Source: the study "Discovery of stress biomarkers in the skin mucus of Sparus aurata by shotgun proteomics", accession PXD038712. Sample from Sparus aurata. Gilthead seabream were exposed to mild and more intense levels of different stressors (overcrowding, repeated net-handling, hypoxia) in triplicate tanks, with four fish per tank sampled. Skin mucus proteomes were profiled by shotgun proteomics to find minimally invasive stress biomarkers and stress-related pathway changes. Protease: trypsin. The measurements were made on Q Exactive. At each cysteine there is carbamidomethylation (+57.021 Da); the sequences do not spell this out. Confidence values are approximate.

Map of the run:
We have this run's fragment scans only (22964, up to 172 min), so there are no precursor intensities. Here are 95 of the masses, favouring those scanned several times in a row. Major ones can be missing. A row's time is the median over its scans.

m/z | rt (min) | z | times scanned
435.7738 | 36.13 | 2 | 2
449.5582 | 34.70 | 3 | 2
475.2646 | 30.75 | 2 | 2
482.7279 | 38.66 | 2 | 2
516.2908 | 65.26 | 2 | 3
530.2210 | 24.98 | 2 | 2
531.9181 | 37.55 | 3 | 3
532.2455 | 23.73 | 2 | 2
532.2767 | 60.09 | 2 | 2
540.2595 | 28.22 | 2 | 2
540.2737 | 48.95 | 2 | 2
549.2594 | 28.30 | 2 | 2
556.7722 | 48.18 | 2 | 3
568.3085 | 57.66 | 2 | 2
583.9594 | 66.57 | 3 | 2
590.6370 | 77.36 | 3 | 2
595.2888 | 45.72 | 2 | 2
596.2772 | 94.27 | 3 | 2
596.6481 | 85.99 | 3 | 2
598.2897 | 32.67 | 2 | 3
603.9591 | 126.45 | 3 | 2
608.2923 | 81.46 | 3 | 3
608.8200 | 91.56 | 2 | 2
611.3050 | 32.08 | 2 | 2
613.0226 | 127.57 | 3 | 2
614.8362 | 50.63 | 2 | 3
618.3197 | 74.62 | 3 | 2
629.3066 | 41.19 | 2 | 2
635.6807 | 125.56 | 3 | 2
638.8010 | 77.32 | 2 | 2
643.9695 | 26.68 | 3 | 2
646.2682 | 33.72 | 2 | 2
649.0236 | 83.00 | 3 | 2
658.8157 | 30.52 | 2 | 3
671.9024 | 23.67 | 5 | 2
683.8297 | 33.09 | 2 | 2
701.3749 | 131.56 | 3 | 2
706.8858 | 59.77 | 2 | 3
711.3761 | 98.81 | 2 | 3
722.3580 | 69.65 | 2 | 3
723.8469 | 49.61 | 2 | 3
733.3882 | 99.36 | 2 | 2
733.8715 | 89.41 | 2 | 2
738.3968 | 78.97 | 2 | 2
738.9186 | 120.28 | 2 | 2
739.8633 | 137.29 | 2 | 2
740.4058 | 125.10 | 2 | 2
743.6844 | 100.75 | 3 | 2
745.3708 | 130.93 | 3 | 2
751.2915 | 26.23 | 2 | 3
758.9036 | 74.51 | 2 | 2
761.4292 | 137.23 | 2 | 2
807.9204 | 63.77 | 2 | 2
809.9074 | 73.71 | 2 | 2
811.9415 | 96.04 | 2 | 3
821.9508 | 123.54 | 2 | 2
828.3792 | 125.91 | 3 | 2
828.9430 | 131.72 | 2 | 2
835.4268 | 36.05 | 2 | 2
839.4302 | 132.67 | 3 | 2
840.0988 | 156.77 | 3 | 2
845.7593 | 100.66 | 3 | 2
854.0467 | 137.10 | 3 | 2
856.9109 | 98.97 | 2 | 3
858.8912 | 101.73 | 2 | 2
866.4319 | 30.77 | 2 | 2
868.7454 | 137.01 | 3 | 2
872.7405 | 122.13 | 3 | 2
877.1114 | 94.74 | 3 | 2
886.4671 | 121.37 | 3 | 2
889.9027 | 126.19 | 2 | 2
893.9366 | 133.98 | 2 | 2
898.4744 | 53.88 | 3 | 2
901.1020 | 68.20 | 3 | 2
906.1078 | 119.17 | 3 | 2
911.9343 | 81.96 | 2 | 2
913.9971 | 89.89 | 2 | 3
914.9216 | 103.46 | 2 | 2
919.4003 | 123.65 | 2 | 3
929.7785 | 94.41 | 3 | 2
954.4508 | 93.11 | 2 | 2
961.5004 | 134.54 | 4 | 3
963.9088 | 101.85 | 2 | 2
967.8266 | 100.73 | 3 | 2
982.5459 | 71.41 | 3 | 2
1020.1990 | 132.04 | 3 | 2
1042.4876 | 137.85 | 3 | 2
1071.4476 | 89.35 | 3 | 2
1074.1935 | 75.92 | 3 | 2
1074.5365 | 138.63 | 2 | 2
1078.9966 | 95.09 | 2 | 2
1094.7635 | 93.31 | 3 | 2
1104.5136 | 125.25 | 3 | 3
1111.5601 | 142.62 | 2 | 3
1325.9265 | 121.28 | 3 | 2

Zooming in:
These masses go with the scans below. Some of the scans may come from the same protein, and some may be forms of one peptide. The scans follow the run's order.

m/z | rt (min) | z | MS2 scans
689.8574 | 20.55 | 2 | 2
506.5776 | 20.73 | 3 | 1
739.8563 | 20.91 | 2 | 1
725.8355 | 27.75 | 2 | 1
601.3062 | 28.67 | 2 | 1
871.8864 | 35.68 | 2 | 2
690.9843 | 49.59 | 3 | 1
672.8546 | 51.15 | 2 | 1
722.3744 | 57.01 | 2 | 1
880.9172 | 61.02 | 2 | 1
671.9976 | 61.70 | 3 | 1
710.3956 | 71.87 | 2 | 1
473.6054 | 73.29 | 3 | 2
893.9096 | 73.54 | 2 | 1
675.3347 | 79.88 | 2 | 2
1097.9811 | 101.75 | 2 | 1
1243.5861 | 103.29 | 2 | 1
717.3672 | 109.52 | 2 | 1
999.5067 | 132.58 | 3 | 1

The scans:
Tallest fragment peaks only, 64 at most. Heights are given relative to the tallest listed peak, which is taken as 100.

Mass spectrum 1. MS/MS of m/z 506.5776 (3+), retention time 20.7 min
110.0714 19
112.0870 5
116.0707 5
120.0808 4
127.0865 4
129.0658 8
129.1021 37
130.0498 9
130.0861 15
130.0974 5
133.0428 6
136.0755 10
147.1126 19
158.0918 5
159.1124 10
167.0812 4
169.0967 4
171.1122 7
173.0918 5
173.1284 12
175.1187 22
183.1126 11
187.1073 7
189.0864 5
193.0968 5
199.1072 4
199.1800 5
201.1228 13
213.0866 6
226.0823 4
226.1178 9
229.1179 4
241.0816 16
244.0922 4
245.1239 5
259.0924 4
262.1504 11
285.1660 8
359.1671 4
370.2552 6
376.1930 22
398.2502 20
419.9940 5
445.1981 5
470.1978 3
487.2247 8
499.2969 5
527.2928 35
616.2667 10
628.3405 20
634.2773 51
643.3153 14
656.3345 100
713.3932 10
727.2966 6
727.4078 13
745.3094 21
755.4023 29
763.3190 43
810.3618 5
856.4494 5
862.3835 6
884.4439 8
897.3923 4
Identified fragments:
y1 +R: 175.1187
y2 +S: 262.1504
y3 +N: 376.1930
y5 +EE: 634.2773
y6 +E: 763.3190
y7 +V: 862.3835
b2 +RQ: 285.1660
b3 +L: 398.2502
b4 +E: 527.2928
b5 +E: 656.3345
b6 +V: 755.4023
b7 +E: 884.4439
y1-NH3: 158.0918
y2-NH3: 245.1239
y3-NH3: 359.1671
y4-H2O: 487.2247
y5-H2O: 616.2667
y6-H2O: 745.3094
a3: 370.2552
a4: 499.2969
a5: 628.3405
a6: 727.4078
a7: 856.4494
EV-CO internal: 201.1228
EN-H2O internal: 226.0823
EV internal: 229.1179
EE-H2O internal: 241.0816
EN internal: 244.0922
EE internal: 259.0924
Imm-R-NH3: 112.0870
ID: RQLEEVEEENSR [very high, 99%]

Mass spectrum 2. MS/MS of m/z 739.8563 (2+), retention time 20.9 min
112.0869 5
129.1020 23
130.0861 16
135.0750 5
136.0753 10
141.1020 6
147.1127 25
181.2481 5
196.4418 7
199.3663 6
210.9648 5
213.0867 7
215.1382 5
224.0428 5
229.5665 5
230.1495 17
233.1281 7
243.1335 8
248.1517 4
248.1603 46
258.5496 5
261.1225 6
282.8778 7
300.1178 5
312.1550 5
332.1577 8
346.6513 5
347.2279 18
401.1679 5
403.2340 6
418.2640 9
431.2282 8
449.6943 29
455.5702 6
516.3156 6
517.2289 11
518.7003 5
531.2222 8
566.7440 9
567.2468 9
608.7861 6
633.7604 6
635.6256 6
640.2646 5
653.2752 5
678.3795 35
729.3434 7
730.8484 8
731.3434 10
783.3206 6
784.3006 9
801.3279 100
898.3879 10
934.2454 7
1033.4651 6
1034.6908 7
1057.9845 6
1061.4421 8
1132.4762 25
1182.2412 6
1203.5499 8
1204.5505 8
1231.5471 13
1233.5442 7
Identified fragments:
y1 +K: 147.1127
y2 +T: 248.1603
y3 +V: 347.2279
y4 +A: 418.2640
y6 +PY: 678.3795
b7: 801.3279
b7^2: 401.1679
b8 +P: 898.3879
b8^2: 449.6943
b9 +Y: 1061.4421
b9^2: 531.2222
b10 +A: 1132.4762
b10^2: 566.7440
b11 +V: 1231.5471
y1-H2O: 129.1020
y1-NH3: 130.0861
y2-H2O: 230.1495
b7-H2O: 783.3206
b7-NH3: 784.3006
a11: 1203.5499
parent-H2O^2: 730.8484
parent-NH3^2: 731.3434
DP internal: 213.0867
PY-CO internal: 233.1281
PY internal: 261.1225
PYA internal: 332.1577
PYAV internal: 431.2282
Imm-R-NH3: 112.0869
Imm-Y: 136.0753
b10^2 iso1: 567.2468
a11 iso1: 1204.5505
ID: RPASNCDPYAVTK [very high, 99%]

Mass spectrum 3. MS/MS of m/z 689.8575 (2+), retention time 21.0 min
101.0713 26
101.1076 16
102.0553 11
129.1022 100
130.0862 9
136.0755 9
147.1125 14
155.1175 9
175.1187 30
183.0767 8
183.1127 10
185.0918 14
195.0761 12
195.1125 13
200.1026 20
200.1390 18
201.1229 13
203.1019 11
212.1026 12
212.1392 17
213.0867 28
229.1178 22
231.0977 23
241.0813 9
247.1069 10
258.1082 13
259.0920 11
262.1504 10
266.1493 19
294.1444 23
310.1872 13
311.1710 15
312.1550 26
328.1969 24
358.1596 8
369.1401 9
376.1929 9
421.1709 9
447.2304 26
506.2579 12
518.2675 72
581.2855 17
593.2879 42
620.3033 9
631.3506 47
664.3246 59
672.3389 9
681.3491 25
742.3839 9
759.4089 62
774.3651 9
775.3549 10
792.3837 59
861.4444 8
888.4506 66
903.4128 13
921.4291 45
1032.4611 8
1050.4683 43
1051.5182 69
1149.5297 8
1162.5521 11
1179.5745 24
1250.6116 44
Identified fragments:
y1 +R: 175.1187
y2 +S: 262.1504
y3 +N: 376.1929
y4 +A: 447.2304
y5 +A: 518.2675
y6 +I: 631.3506
y7 +Q: 759.4089
y8 +E: 888.4506
y9 +Y: 1051.5182
y10 +Q: 1179.5745
y11 +A: 1250.6116
b2 +KA: 200.1390
b3 +Q: 328.1969
b5 +YE: 620.3033
b7 +QI: 861.4444
y7-NH3: 742.3839
y10-NH3: 1162.5521
y10-H2O^2: 581.2855
b2-NH3: 183.1127
b3-H2O: 310.1872
b3-NH3: 311.1710
a1: 101.1076
parent-NH3^2: 681.3491
AQ internal: 200.1026
EQ internal: 258.1082
QYE internal: 421.1709
Imm-Q: 101.0713
Imm-E: 102.0553
Imm-Y: 136.0755
ID: KAQYEQIAANSR [very high, 99%]

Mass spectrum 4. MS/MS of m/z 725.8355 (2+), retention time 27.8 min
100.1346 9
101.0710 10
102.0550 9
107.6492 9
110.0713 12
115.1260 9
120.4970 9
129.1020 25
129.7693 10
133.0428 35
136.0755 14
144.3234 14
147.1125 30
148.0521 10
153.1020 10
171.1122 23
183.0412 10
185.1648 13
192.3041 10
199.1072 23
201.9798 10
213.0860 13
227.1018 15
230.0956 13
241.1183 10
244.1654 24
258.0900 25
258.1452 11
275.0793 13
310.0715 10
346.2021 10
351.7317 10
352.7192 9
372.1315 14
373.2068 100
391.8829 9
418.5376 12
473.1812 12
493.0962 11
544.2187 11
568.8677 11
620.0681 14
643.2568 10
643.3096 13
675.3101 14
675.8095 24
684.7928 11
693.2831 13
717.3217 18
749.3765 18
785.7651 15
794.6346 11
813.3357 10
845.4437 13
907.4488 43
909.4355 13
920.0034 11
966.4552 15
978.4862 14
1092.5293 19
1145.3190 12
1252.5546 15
Identified fragments:
y1 +K: 147.1125
y3 +PE: 373.2068
y6 +FTQ: 749.3765
y8 +GT: 907.4488
y9 +A: 978.4862
y10 +N: 1092.5293
y11 +C: 1252.5546
y12^2 +P: 675.3101
b2 +TP: 199.1072
b4 +CN: 473.1812
b5 +A: 544.2187
y1-H2O: 129.1020
y2-H2O: 258.1452
a2: 171.1122
parent-NH3^2: 717.3217
PCN internal: 372.1315
Imm-Q: 101.0710
Imm-E: 102.0550
Imm-C(cam): 133.0428
ID: TPCNAGTFTQPEK [very high, 99%]

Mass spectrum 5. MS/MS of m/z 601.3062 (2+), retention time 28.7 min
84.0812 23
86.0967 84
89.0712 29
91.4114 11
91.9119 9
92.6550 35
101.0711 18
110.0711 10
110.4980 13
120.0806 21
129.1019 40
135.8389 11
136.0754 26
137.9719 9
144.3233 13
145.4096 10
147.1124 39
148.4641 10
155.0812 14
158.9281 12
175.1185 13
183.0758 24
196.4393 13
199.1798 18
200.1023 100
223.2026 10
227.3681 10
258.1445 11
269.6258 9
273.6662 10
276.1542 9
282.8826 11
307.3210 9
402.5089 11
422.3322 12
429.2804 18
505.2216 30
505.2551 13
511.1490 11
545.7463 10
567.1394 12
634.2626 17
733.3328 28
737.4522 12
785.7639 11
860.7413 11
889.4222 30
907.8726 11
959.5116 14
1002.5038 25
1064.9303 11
Identified fragments:
y1 +K: 147.1124
y2 +E: 276.1542
y5 +GGD: 505.2216
y6 +E: 634.2626
y7 +V: 733.3328
y9 +GV: 889.4222
y10 +I: 1002.5038
b2 +AQ: 200.1023
y1-H2O: 129.1019
y2-H2O: 258.1445
b2-NH3: 183.0758
Imm-K-NH3: 84.0812
Imm-L/I: 86.0967
Imm-Q: 101.0711
ID: AQIGVVEGGDEK [very high, 99%]

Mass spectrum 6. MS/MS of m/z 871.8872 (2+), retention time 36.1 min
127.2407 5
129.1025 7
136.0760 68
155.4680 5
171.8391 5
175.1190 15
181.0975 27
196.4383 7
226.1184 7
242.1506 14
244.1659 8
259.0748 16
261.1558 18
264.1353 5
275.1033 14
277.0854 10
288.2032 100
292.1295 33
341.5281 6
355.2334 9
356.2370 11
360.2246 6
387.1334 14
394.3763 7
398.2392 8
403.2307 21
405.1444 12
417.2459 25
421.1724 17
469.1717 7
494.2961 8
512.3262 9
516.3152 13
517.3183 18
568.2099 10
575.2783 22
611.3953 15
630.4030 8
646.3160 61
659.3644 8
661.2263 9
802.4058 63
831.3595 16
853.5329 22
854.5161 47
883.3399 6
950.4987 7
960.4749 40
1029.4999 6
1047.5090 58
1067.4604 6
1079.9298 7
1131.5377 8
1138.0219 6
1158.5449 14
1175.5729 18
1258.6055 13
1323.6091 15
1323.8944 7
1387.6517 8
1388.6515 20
Identified fragments:
y1 +R: 175.1190
y2 +L: 288.2032
y3 +D: 403.2307
y5 +GD: 575.2783
y6 +A: 646.3160
y8 +GV: 802.4058
y10 +SA: 960.4749
y11 +S: 1047.5090
y12 +Q: 1175.5729
b2 +YQ: 292.1295
b3 +E: 421.1724
b4 +M[+15.9949]: 568.2099
y11-H2O: 1029.4999
y12-NH3: 1158.5449
y13-CH4SO: 1258.6055
y14-CH4SO: 1387.6517
b2-NH3: 275.1033
a2: 264.1353
EM[+15.9949]-H2O internal: 259.0748
EM[+15.9949] internal: 277.0854
QEM[+15.9949]-H2O internal: 387.1334
QEM[+15.9949] internal: 405.1444
Imm-Y: 136.0760
ID: YQEM[+15.9949]QSSAGVAGDDLR [very high, 99%]

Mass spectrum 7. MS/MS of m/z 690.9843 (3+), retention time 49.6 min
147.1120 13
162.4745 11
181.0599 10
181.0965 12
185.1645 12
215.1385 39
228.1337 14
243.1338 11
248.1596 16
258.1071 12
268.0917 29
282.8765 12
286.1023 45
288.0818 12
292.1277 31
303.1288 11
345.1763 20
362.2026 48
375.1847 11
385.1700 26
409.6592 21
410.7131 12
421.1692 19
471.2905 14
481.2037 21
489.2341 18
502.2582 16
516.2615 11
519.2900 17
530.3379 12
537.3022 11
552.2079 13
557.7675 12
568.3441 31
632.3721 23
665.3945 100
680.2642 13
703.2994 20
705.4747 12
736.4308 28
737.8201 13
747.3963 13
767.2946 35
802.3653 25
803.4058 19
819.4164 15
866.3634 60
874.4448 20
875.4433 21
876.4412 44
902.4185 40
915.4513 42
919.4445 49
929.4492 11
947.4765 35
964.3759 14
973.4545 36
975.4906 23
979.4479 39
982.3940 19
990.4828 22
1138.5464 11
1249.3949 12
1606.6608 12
Identified fragments:
y1 +K: 147.1120
y2 +T: 248.1596
y3 +N: 362.2026
y4 +R[+0.9840]: 519.2900
y5 +L: 632.3721
y6 +D: 747.3963
y8 +GD: 919.4445
y9 +A: 990.4828
b2 +YQ: 292.1277
b3 +E: 421.1692
b4 +M: 552.2079
b5 +Q: 680.2642
b6 +S: 767.2946
b9 +SAG: 982.3940
y3-NH3: 345.1763
y4-NH3: 502.2582
y8-NH3: 902.4185
y9-NH3: 973.4545
b9-H2O: 964.3759
AGV internal: 228.1337
GDD internal: 288.0818
QSS internal: 303.1288
ID: YQEMQSSAGVAGDDLR[+0.9840]NTK [high, 90%]

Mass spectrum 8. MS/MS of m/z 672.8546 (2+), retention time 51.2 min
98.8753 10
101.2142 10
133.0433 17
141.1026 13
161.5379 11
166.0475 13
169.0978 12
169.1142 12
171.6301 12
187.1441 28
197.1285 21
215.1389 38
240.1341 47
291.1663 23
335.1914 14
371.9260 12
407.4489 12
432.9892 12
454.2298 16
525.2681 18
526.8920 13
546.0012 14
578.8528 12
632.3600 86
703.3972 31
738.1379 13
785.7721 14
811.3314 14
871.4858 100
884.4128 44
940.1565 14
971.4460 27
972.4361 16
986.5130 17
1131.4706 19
Identified fragments:
y3 +TSK: 335.1914
y6 +PSL: 632.3600
y7 +A: 703.3972
y9 +PA: 871.4858
y10 +D: 986.5130
b3-H2O: 240.1341
ID: GSLTDPAAPSLTSK [high, 90%]
Likely interfering peptide: LTCSPDFAYGSK, 2+, precursor 673.31. Ions: b2 215.1389, y3 291.1663, y4 454.2298, y5 525.2681, y8 884.4128, y9 971.4460, y10 1131.4706

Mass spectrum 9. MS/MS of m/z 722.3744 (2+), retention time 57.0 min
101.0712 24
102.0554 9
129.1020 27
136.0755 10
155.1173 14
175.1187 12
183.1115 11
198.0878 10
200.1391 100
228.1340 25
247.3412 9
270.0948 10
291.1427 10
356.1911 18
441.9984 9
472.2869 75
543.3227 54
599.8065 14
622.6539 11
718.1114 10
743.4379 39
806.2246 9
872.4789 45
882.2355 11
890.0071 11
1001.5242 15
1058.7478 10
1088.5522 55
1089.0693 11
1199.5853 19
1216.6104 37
Identified fragments:
y1 +R: 175.1187
y4 +PSL: 472.2869
y5 +A: 543.3227
y7 +SI: 743.4379
y8 +E: 872.4789
y9 +E: 1001.5242
y10 +S: 1088.5522
y11 +Q: 1216.6104
b2 +NI: 228.1340
b3 +Q: 356.1911
y11-NH3: 1199.5853
y11-H2O^2: 599.8065
a2: 200.1391
Imm-Q: 101.0712
Imm-E: 102.0554
ID: NIQSEESIAPSLR [very high, 99%]

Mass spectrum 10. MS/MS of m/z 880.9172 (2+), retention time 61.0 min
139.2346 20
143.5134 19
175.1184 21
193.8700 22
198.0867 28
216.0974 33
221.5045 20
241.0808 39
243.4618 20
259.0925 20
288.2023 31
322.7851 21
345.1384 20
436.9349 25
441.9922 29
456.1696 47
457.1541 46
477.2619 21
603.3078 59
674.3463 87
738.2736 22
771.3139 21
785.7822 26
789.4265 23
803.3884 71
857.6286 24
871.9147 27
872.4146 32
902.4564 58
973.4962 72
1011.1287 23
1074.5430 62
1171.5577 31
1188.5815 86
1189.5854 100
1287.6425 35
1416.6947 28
Identified fragments:
y1 +R: 175.1184
y2 +I: 288.2023
y5 +GEE: 603.3078
y6 +A: 674.3463
y7 +E: 803.3884
y8 +V: 902.4564
y9 +A: 973.4962
y10 +T: 1074.5430
y11 +N: 1188.5815
y12 +V: 1287.6425
y13 +E: 1416.6947
b2 +QS: 216.0974
b3 +E: 345.1384
y11-NH3: 1171.5577
b2-H2O: 198.0867
b4-H2O: 456.1696
b4-NH3: 457.1541
b7-NH3: 771.3139
parent-H2O^2: 871.9147
EE-H2O internal: 241.0808
EE internal: 259.0925
parent-H2O^2 iso1: 872.4146
y11 iso1: 1189.5854
ID: QSEEVNTAVEAGEEIR [very high, 99%]

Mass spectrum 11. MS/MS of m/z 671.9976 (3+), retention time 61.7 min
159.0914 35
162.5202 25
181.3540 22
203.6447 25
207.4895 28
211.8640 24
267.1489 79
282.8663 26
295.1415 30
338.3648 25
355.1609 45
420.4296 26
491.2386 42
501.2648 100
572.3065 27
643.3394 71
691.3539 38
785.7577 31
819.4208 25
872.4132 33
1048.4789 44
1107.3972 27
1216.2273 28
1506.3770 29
Identified fragments:
y5: 501.2648
y6 +A: 572.3065
y7 +A: 643.3394
b7: 872.4132
PAAD internal: 355.1609
Imm-W: 159.0914
ID: VKEEAEWVGDEVAAPAADK [low, 60%]

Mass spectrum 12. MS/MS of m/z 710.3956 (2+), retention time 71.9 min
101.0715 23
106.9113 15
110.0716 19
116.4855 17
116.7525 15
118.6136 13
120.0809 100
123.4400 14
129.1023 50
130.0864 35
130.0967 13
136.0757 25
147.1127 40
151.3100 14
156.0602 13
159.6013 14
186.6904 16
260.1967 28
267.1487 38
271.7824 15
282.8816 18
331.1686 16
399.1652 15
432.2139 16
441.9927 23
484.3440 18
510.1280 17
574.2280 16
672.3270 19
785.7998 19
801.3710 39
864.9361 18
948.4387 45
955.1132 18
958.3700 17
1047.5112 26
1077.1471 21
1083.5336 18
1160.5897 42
Identified fragments:
y1 +K: 147.1127
y2 +L: 260.1967
b6: 672.3270
b7 +E: 801.3710
b8 +F: 948.4387
b9 +V: 1047.5112
b10 +L: 1160.5897
y1-H2O: 129.1023
y1-NH3: 130.0864
Imm-F: 120.0809
ID: RATVEN[+0.9840]EFVLLK [high, 95%]

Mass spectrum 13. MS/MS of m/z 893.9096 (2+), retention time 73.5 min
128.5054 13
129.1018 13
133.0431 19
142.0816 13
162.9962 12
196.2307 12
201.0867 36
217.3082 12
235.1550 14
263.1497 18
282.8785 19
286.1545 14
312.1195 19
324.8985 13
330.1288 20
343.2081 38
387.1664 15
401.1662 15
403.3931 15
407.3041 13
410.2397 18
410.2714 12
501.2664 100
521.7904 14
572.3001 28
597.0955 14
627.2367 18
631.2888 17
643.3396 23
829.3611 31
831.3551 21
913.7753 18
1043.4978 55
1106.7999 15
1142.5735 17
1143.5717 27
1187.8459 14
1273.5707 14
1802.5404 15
Identified fragments:
y5: 501.2664
y6 +A: 572.3001
y7 +A: 643.3396
y11: 1043.4978
y12 +V: 1142.5735
b3 +EEA: 330.1288
y1-H2O: 129.1018
b3-H2O: 312.1195
b5-H2O: 627.2367
AEW internal: 387.1664
VGDE internal: 401.1662
ID: EEAEWVGDEVAAPAADK [high, 90%]

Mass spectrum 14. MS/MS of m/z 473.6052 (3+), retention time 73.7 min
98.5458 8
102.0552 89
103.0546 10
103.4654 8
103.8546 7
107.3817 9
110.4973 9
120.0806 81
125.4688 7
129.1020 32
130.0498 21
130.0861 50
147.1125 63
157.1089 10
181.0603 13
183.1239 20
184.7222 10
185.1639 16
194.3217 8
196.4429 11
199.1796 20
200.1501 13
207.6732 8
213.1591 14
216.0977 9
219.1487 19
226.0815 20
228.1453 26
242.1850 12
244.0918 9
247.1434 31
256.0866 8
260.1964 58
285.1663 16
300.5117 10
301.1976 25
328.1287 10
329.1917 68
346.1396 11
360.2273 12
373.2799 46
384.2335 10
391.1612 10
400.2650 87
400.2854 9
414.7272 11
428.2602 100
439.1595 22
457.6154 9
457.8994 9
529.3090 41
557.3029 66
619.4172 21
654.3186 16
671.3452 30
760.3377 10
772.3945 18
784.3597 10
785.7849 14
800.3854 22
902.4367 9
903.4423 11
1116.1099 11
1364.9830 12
Against scan 12, the neutral mass is about 0.98 Da lighter. Recurring here: that scan's y1 and y2. Moved by the same mass: that scan's b6 to 671.3452, b7 to 800.3854.
Identified fragments:
y1 +K: 147.1125
y2 +L: 260.1964
y3 +L: 373.2799
y5 +FV: 619.4172
b2 +RA: 228.1453
b3 +T: 329.1917
b4 +V: 428.2602
b5 +E: 557.3029
b6 +N: 671.3452
b7 +E: 800.3854
y1-H2O: 129.1020
y1-NH3: 130.0861
y2-H2O: 242.1850
b6-NH3: 654.3186
a2: 200.1501
a3: 301.1976
a4: 400.2650
a5: 529.3090
a7: 772.3945
VL-CO internal: 185.1639
VL internal: 213.1591
EN-CO internal: 216.0977
FV-CO internal: 219.1487
EN-H2O internal: 226.0815
EN internal: 244.0918
FV internal: 247.1434
FVL internal: 360.2273
NEF internal: 391.1612
Imm-E: 102.0552
Imm-F: 120.0806
ID: RATVENEFVLLK [very high, 99%]

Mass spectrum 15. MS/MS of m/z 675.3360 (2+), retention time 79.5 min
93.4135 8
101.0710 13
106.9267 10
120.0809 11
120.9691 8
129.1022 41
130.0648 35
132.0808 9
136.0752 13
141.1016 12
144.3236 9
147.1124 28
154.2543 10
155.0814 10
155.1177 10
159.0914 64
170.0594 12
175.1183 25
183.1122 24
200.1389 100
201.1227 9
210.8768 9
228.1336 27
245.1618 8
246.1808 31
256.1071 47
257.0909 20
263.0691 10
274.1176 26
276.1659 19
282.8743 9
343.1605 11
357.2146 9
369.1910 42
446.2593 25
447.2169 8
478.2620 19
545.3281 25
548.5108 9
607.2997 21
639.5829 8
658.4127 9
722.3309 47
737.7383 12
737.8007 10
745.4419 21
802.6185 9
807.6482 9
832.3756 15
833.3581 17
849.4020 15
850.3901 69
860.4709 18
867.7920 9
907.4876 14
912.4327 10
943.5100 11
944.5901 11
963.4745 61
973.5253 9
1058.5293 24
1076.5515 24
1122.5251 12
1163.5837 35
Identified fragments:
y1 +K: 147.1124
y2 +V: 246.1808
y4 +AE: 446.2593
y5 +V: 545.3281
y6 +I: 658.4127
y7 +S: 745.4419
y8 +D: 860.4709
y10 +DM[+15.9949]: 1122.5251
b2 +NL: 228.1336
b3 +D: 343.1605
y1-H2O: 129.1022
y3-H2O: 357.2146
y9-CH4SO: 943.5100
y10-CH4SO: 1058.5293
a2: 200.1389
ID: NLDM[+15.9949]DSIVAEVK [very high, 99%]

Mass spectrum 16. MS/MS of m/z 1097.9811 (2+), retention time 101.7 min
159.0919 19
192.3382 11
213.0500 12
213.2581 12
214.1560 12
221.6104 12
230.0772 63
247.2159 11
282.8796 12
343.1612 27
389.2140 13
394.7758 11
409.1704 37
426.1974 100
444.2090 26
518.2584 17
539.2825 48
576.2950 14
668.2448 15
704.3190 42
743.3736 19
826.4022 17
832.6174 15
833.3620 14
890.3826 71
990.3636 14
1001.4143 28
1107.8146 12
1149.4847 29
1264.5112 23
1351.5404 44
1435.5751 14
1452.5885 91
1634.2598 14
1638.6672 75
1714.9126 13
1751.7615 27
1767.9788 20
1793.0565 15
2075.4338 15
Identified fragments:
y3 +QNK: 389.2140
y4 +E: 518.2584
y6 +GE: 704.3190
y7 +E: 833.3620
y8 +G: 890.3826
y10 +MQ: 1149.4847
y11 +D: 1264.5112
y12 +S: 1351.5404
y13 +T: 1452.5885
y14 +W: 1638.6672
y15 +L: 1751.7615
b2 +DN: 230.0772
b3 +L: 343.1612
b4 +T: 444.2090
b6 +LW: 743.3736
y9-NH3: 1001.4143
y13-NH3: 1435.5751
b2-NH3: 213.0500
b4-H2O: 426.1974
b5-H2O: 539.2825
b7-H2O: 826.4022
Imm-W: 159.0919
ID: DNLTLWTSDMQGEGEEQNK [very high, 99%]

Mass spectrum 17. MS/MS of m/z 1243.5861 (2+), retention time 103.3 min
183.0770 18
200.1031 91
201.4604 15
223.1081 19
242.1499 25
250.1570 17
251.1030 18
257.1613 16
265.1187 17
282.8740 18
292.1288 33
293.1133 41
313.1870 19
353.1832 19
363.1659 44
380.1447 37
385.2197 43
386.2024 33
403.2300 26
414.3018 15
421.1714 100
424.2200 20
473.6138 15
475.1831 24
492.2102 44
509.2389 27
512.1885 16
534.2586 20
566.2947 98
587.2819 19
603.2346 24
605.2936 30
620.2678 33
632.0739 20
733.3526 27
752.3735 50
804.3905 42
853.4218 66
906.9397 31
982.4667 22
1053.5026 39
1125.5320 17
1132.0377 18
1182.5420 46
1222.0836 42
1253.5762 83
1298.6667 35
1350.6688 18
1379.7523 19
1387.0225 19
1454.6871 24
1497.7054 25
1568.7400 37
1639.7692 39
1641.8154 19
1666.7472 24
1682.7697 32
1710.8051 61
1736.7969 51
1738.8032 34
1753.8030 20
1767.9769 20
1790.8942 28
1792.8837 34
Identified fragments:
y3 +QQK: 403.2300
y4 +Y: 566.2947
y5 +W: 752.3735
y6 +T: 853.4218
y7 +E: 982.4667
y8 +A: 1053.5026
y9 +E: 1182.5420
y10 +A: 1253.5762
y12 +SR[+0.9840]: 1497.7054
y14 +AN: 1682.7697
y15 +A: 1753.8030
b2 +AQ: 200.1031
b3 +Y: 363.1659
b4 +E: 492.2102
b5 +Q: 620.2678
b6 +I: 733.3526
b7 +A: 804.3905
y2-H2O: 257.1613
y3-H2O: 385.2197
y3-NH3: 386.2024
y15-NH3: 1736.7969
b2-NH3: 183.0770
b4-NH3: 475.1831
QI internal: 242.1499
YE-CO internal: 265.1187
QY internal: 292.1288
YE internal: 293.1133
QIA internal: 313.1870
QYE internal: 421.1714
YEQI internal: 534.2586
ID: AQYEQIAANSR[+0.9840]AEAETWYQQK [high, 90%]

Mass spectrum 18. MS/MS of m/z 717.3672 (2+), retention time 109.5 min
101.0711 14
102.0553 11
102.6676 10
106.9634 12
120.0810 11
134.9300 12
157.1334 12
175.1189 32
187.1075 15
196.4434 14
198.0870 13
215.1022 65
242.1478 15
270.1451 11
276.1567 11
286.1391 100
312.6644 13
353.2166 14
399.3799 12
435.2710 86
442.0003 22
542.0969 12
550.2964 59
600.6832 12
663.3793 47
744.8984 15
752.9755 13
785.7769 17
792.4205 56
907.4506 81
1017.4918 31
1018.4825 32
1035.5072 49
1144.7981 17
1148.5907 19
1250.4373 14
Identified fragments:
y1 +R: 175.1189
y3 +FL: 435.2710
y4 +N[+0.9840]: 550.2964
y5 +I: 663.3793
y6 +E: 792.4205
y7 +D: 907.4506
y8 +Q: 1035.5072
y9 +L: 1148.5907
b2 +VD: 215.1022
b3 +A: 286.1391
y8-H2O: 1017.4918
y8-NH3: 1018.4825
a2: 187.1075
LQ internal: 242.1478
Imm-Q: 101.0711
Imm-E: 102.0553
Imm-F: 120.0810
ID: VDALQDEIN[+0.9840]FLR [very high, 99%]

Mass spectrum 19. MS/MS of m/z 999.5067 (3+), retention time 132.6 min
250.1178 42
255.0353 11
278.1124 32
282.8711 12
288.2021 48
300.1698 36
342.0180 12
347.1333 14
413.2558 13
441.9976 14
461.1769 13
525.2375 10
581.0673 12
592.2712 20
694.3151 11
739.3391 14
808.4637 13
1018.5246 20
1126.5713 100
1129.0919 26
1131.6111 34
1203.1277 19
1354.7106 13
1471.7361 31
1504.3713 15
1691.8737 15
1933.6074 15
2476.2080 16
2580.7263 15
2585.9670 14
Identified fragments:
y2 +LR: 288.2021
y10: 1126.5713
y22^2: 1203.1277
b2 +NY: 278.1124
b5 +SNI: 592.2712
b6 +F: 739.3391
b3-H2O: 347.1333
b4-H2O: 461.1769
a2: 250.1178
ID: NYSNIFPPSATLHLSN[+0.9840]IPPSVVEDDLR [low, 40%] / NYSNIFPPSATLHLSNIPPSVVEDDLR as its M+1 isotope [low, 40%]
Either deamidation, or the instrument picked a heavier isotope.

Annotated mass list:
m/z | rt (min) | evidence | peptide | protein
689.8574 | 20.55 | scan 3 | KAQYEQIAANSR | Keratin 5 (A0A671UA90) (or a close relative)
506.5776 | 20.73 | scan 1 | RQLEEVEEENSR | myh14
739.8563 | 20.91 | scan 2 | RPASNCDPYAVTK | Glutamine synthetase (A0A671YVC0)
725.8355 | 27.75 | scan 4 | TPCNAGTFTQPEK | BUB3
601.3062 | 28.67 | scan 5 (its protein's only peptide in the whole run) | AQIGVVEGGDEK | VILL (rests on one peptide)
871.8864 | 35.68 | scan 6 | YQEM[+15.9949]QSSAGVAGDDLR | Keratin 5 (A0A671UA90) (or a close relative)
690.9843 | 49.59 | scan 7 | YQEMQSSAGVAGDDLR[+0.9840]NTK | Keratin 5 (A0A671UA90) (or a close relative)
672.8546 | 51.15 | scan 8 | GSLTDPAAPSLTSK | arhgef1
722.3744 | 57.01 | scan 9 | NIQSEESIAPSLR | ARFGAP3
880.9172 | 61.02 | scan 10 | QSEEVNTAVEAGEEIR | myh14
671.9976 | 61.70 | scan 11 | VKEEAEWVGDEVAAPAADK (uncertain) | ABCF1, if the peptide is right
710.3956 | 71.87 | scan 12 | RATVEN[+0.9840]EFVLLK | Keratin 5 (A0A671UA90) (or a close relative)
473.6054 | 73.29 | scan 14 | RATVENEFVLLK | Keratin 5 (A0A671UA90) (or a close relative)
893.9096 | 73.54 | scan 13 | EEAEWVGDEVAAPAADK | ABCF1
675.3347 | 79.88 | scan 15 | NLDM[+15.9949]DSIVAEVK | Keratin 5 (A0A671UA90) (or a close relative)
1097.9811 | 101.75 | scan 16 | DNLTLWTSDMQGEGEEQNK | YWHAE
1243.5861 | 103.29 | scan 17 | AQYEQIAANSR[+0.9840]AEAETWYQQK | Keratin 5 (A0A671UA90) (or a close relative)
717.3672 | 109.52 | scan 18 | VDALQDEIN[+0.9840]FLR | Keratin 5 (A0A671UA90) (or a close relative)
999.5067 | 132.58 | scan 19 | NYSNIFPPSATLHLSN[+0.9840]IPPSVVEDDLR (only a guess) | PTBP1, if the peptide is right

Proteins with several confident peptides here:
- Scans 1 and 10: 2 peptides of Myosin-10-like (myh14, A0A671X426). These scans cover residues 1423-1438 and 1928-1939 of its 2039 residues.
- Scans 3, 6, 7, 12, 14, 15, 17 and 18: 7 peptides of Keratin 5 (LOC115584555, A0A671UA90). These scans cover residues 253-264, 281-292 and 320-371 of its 561 residues.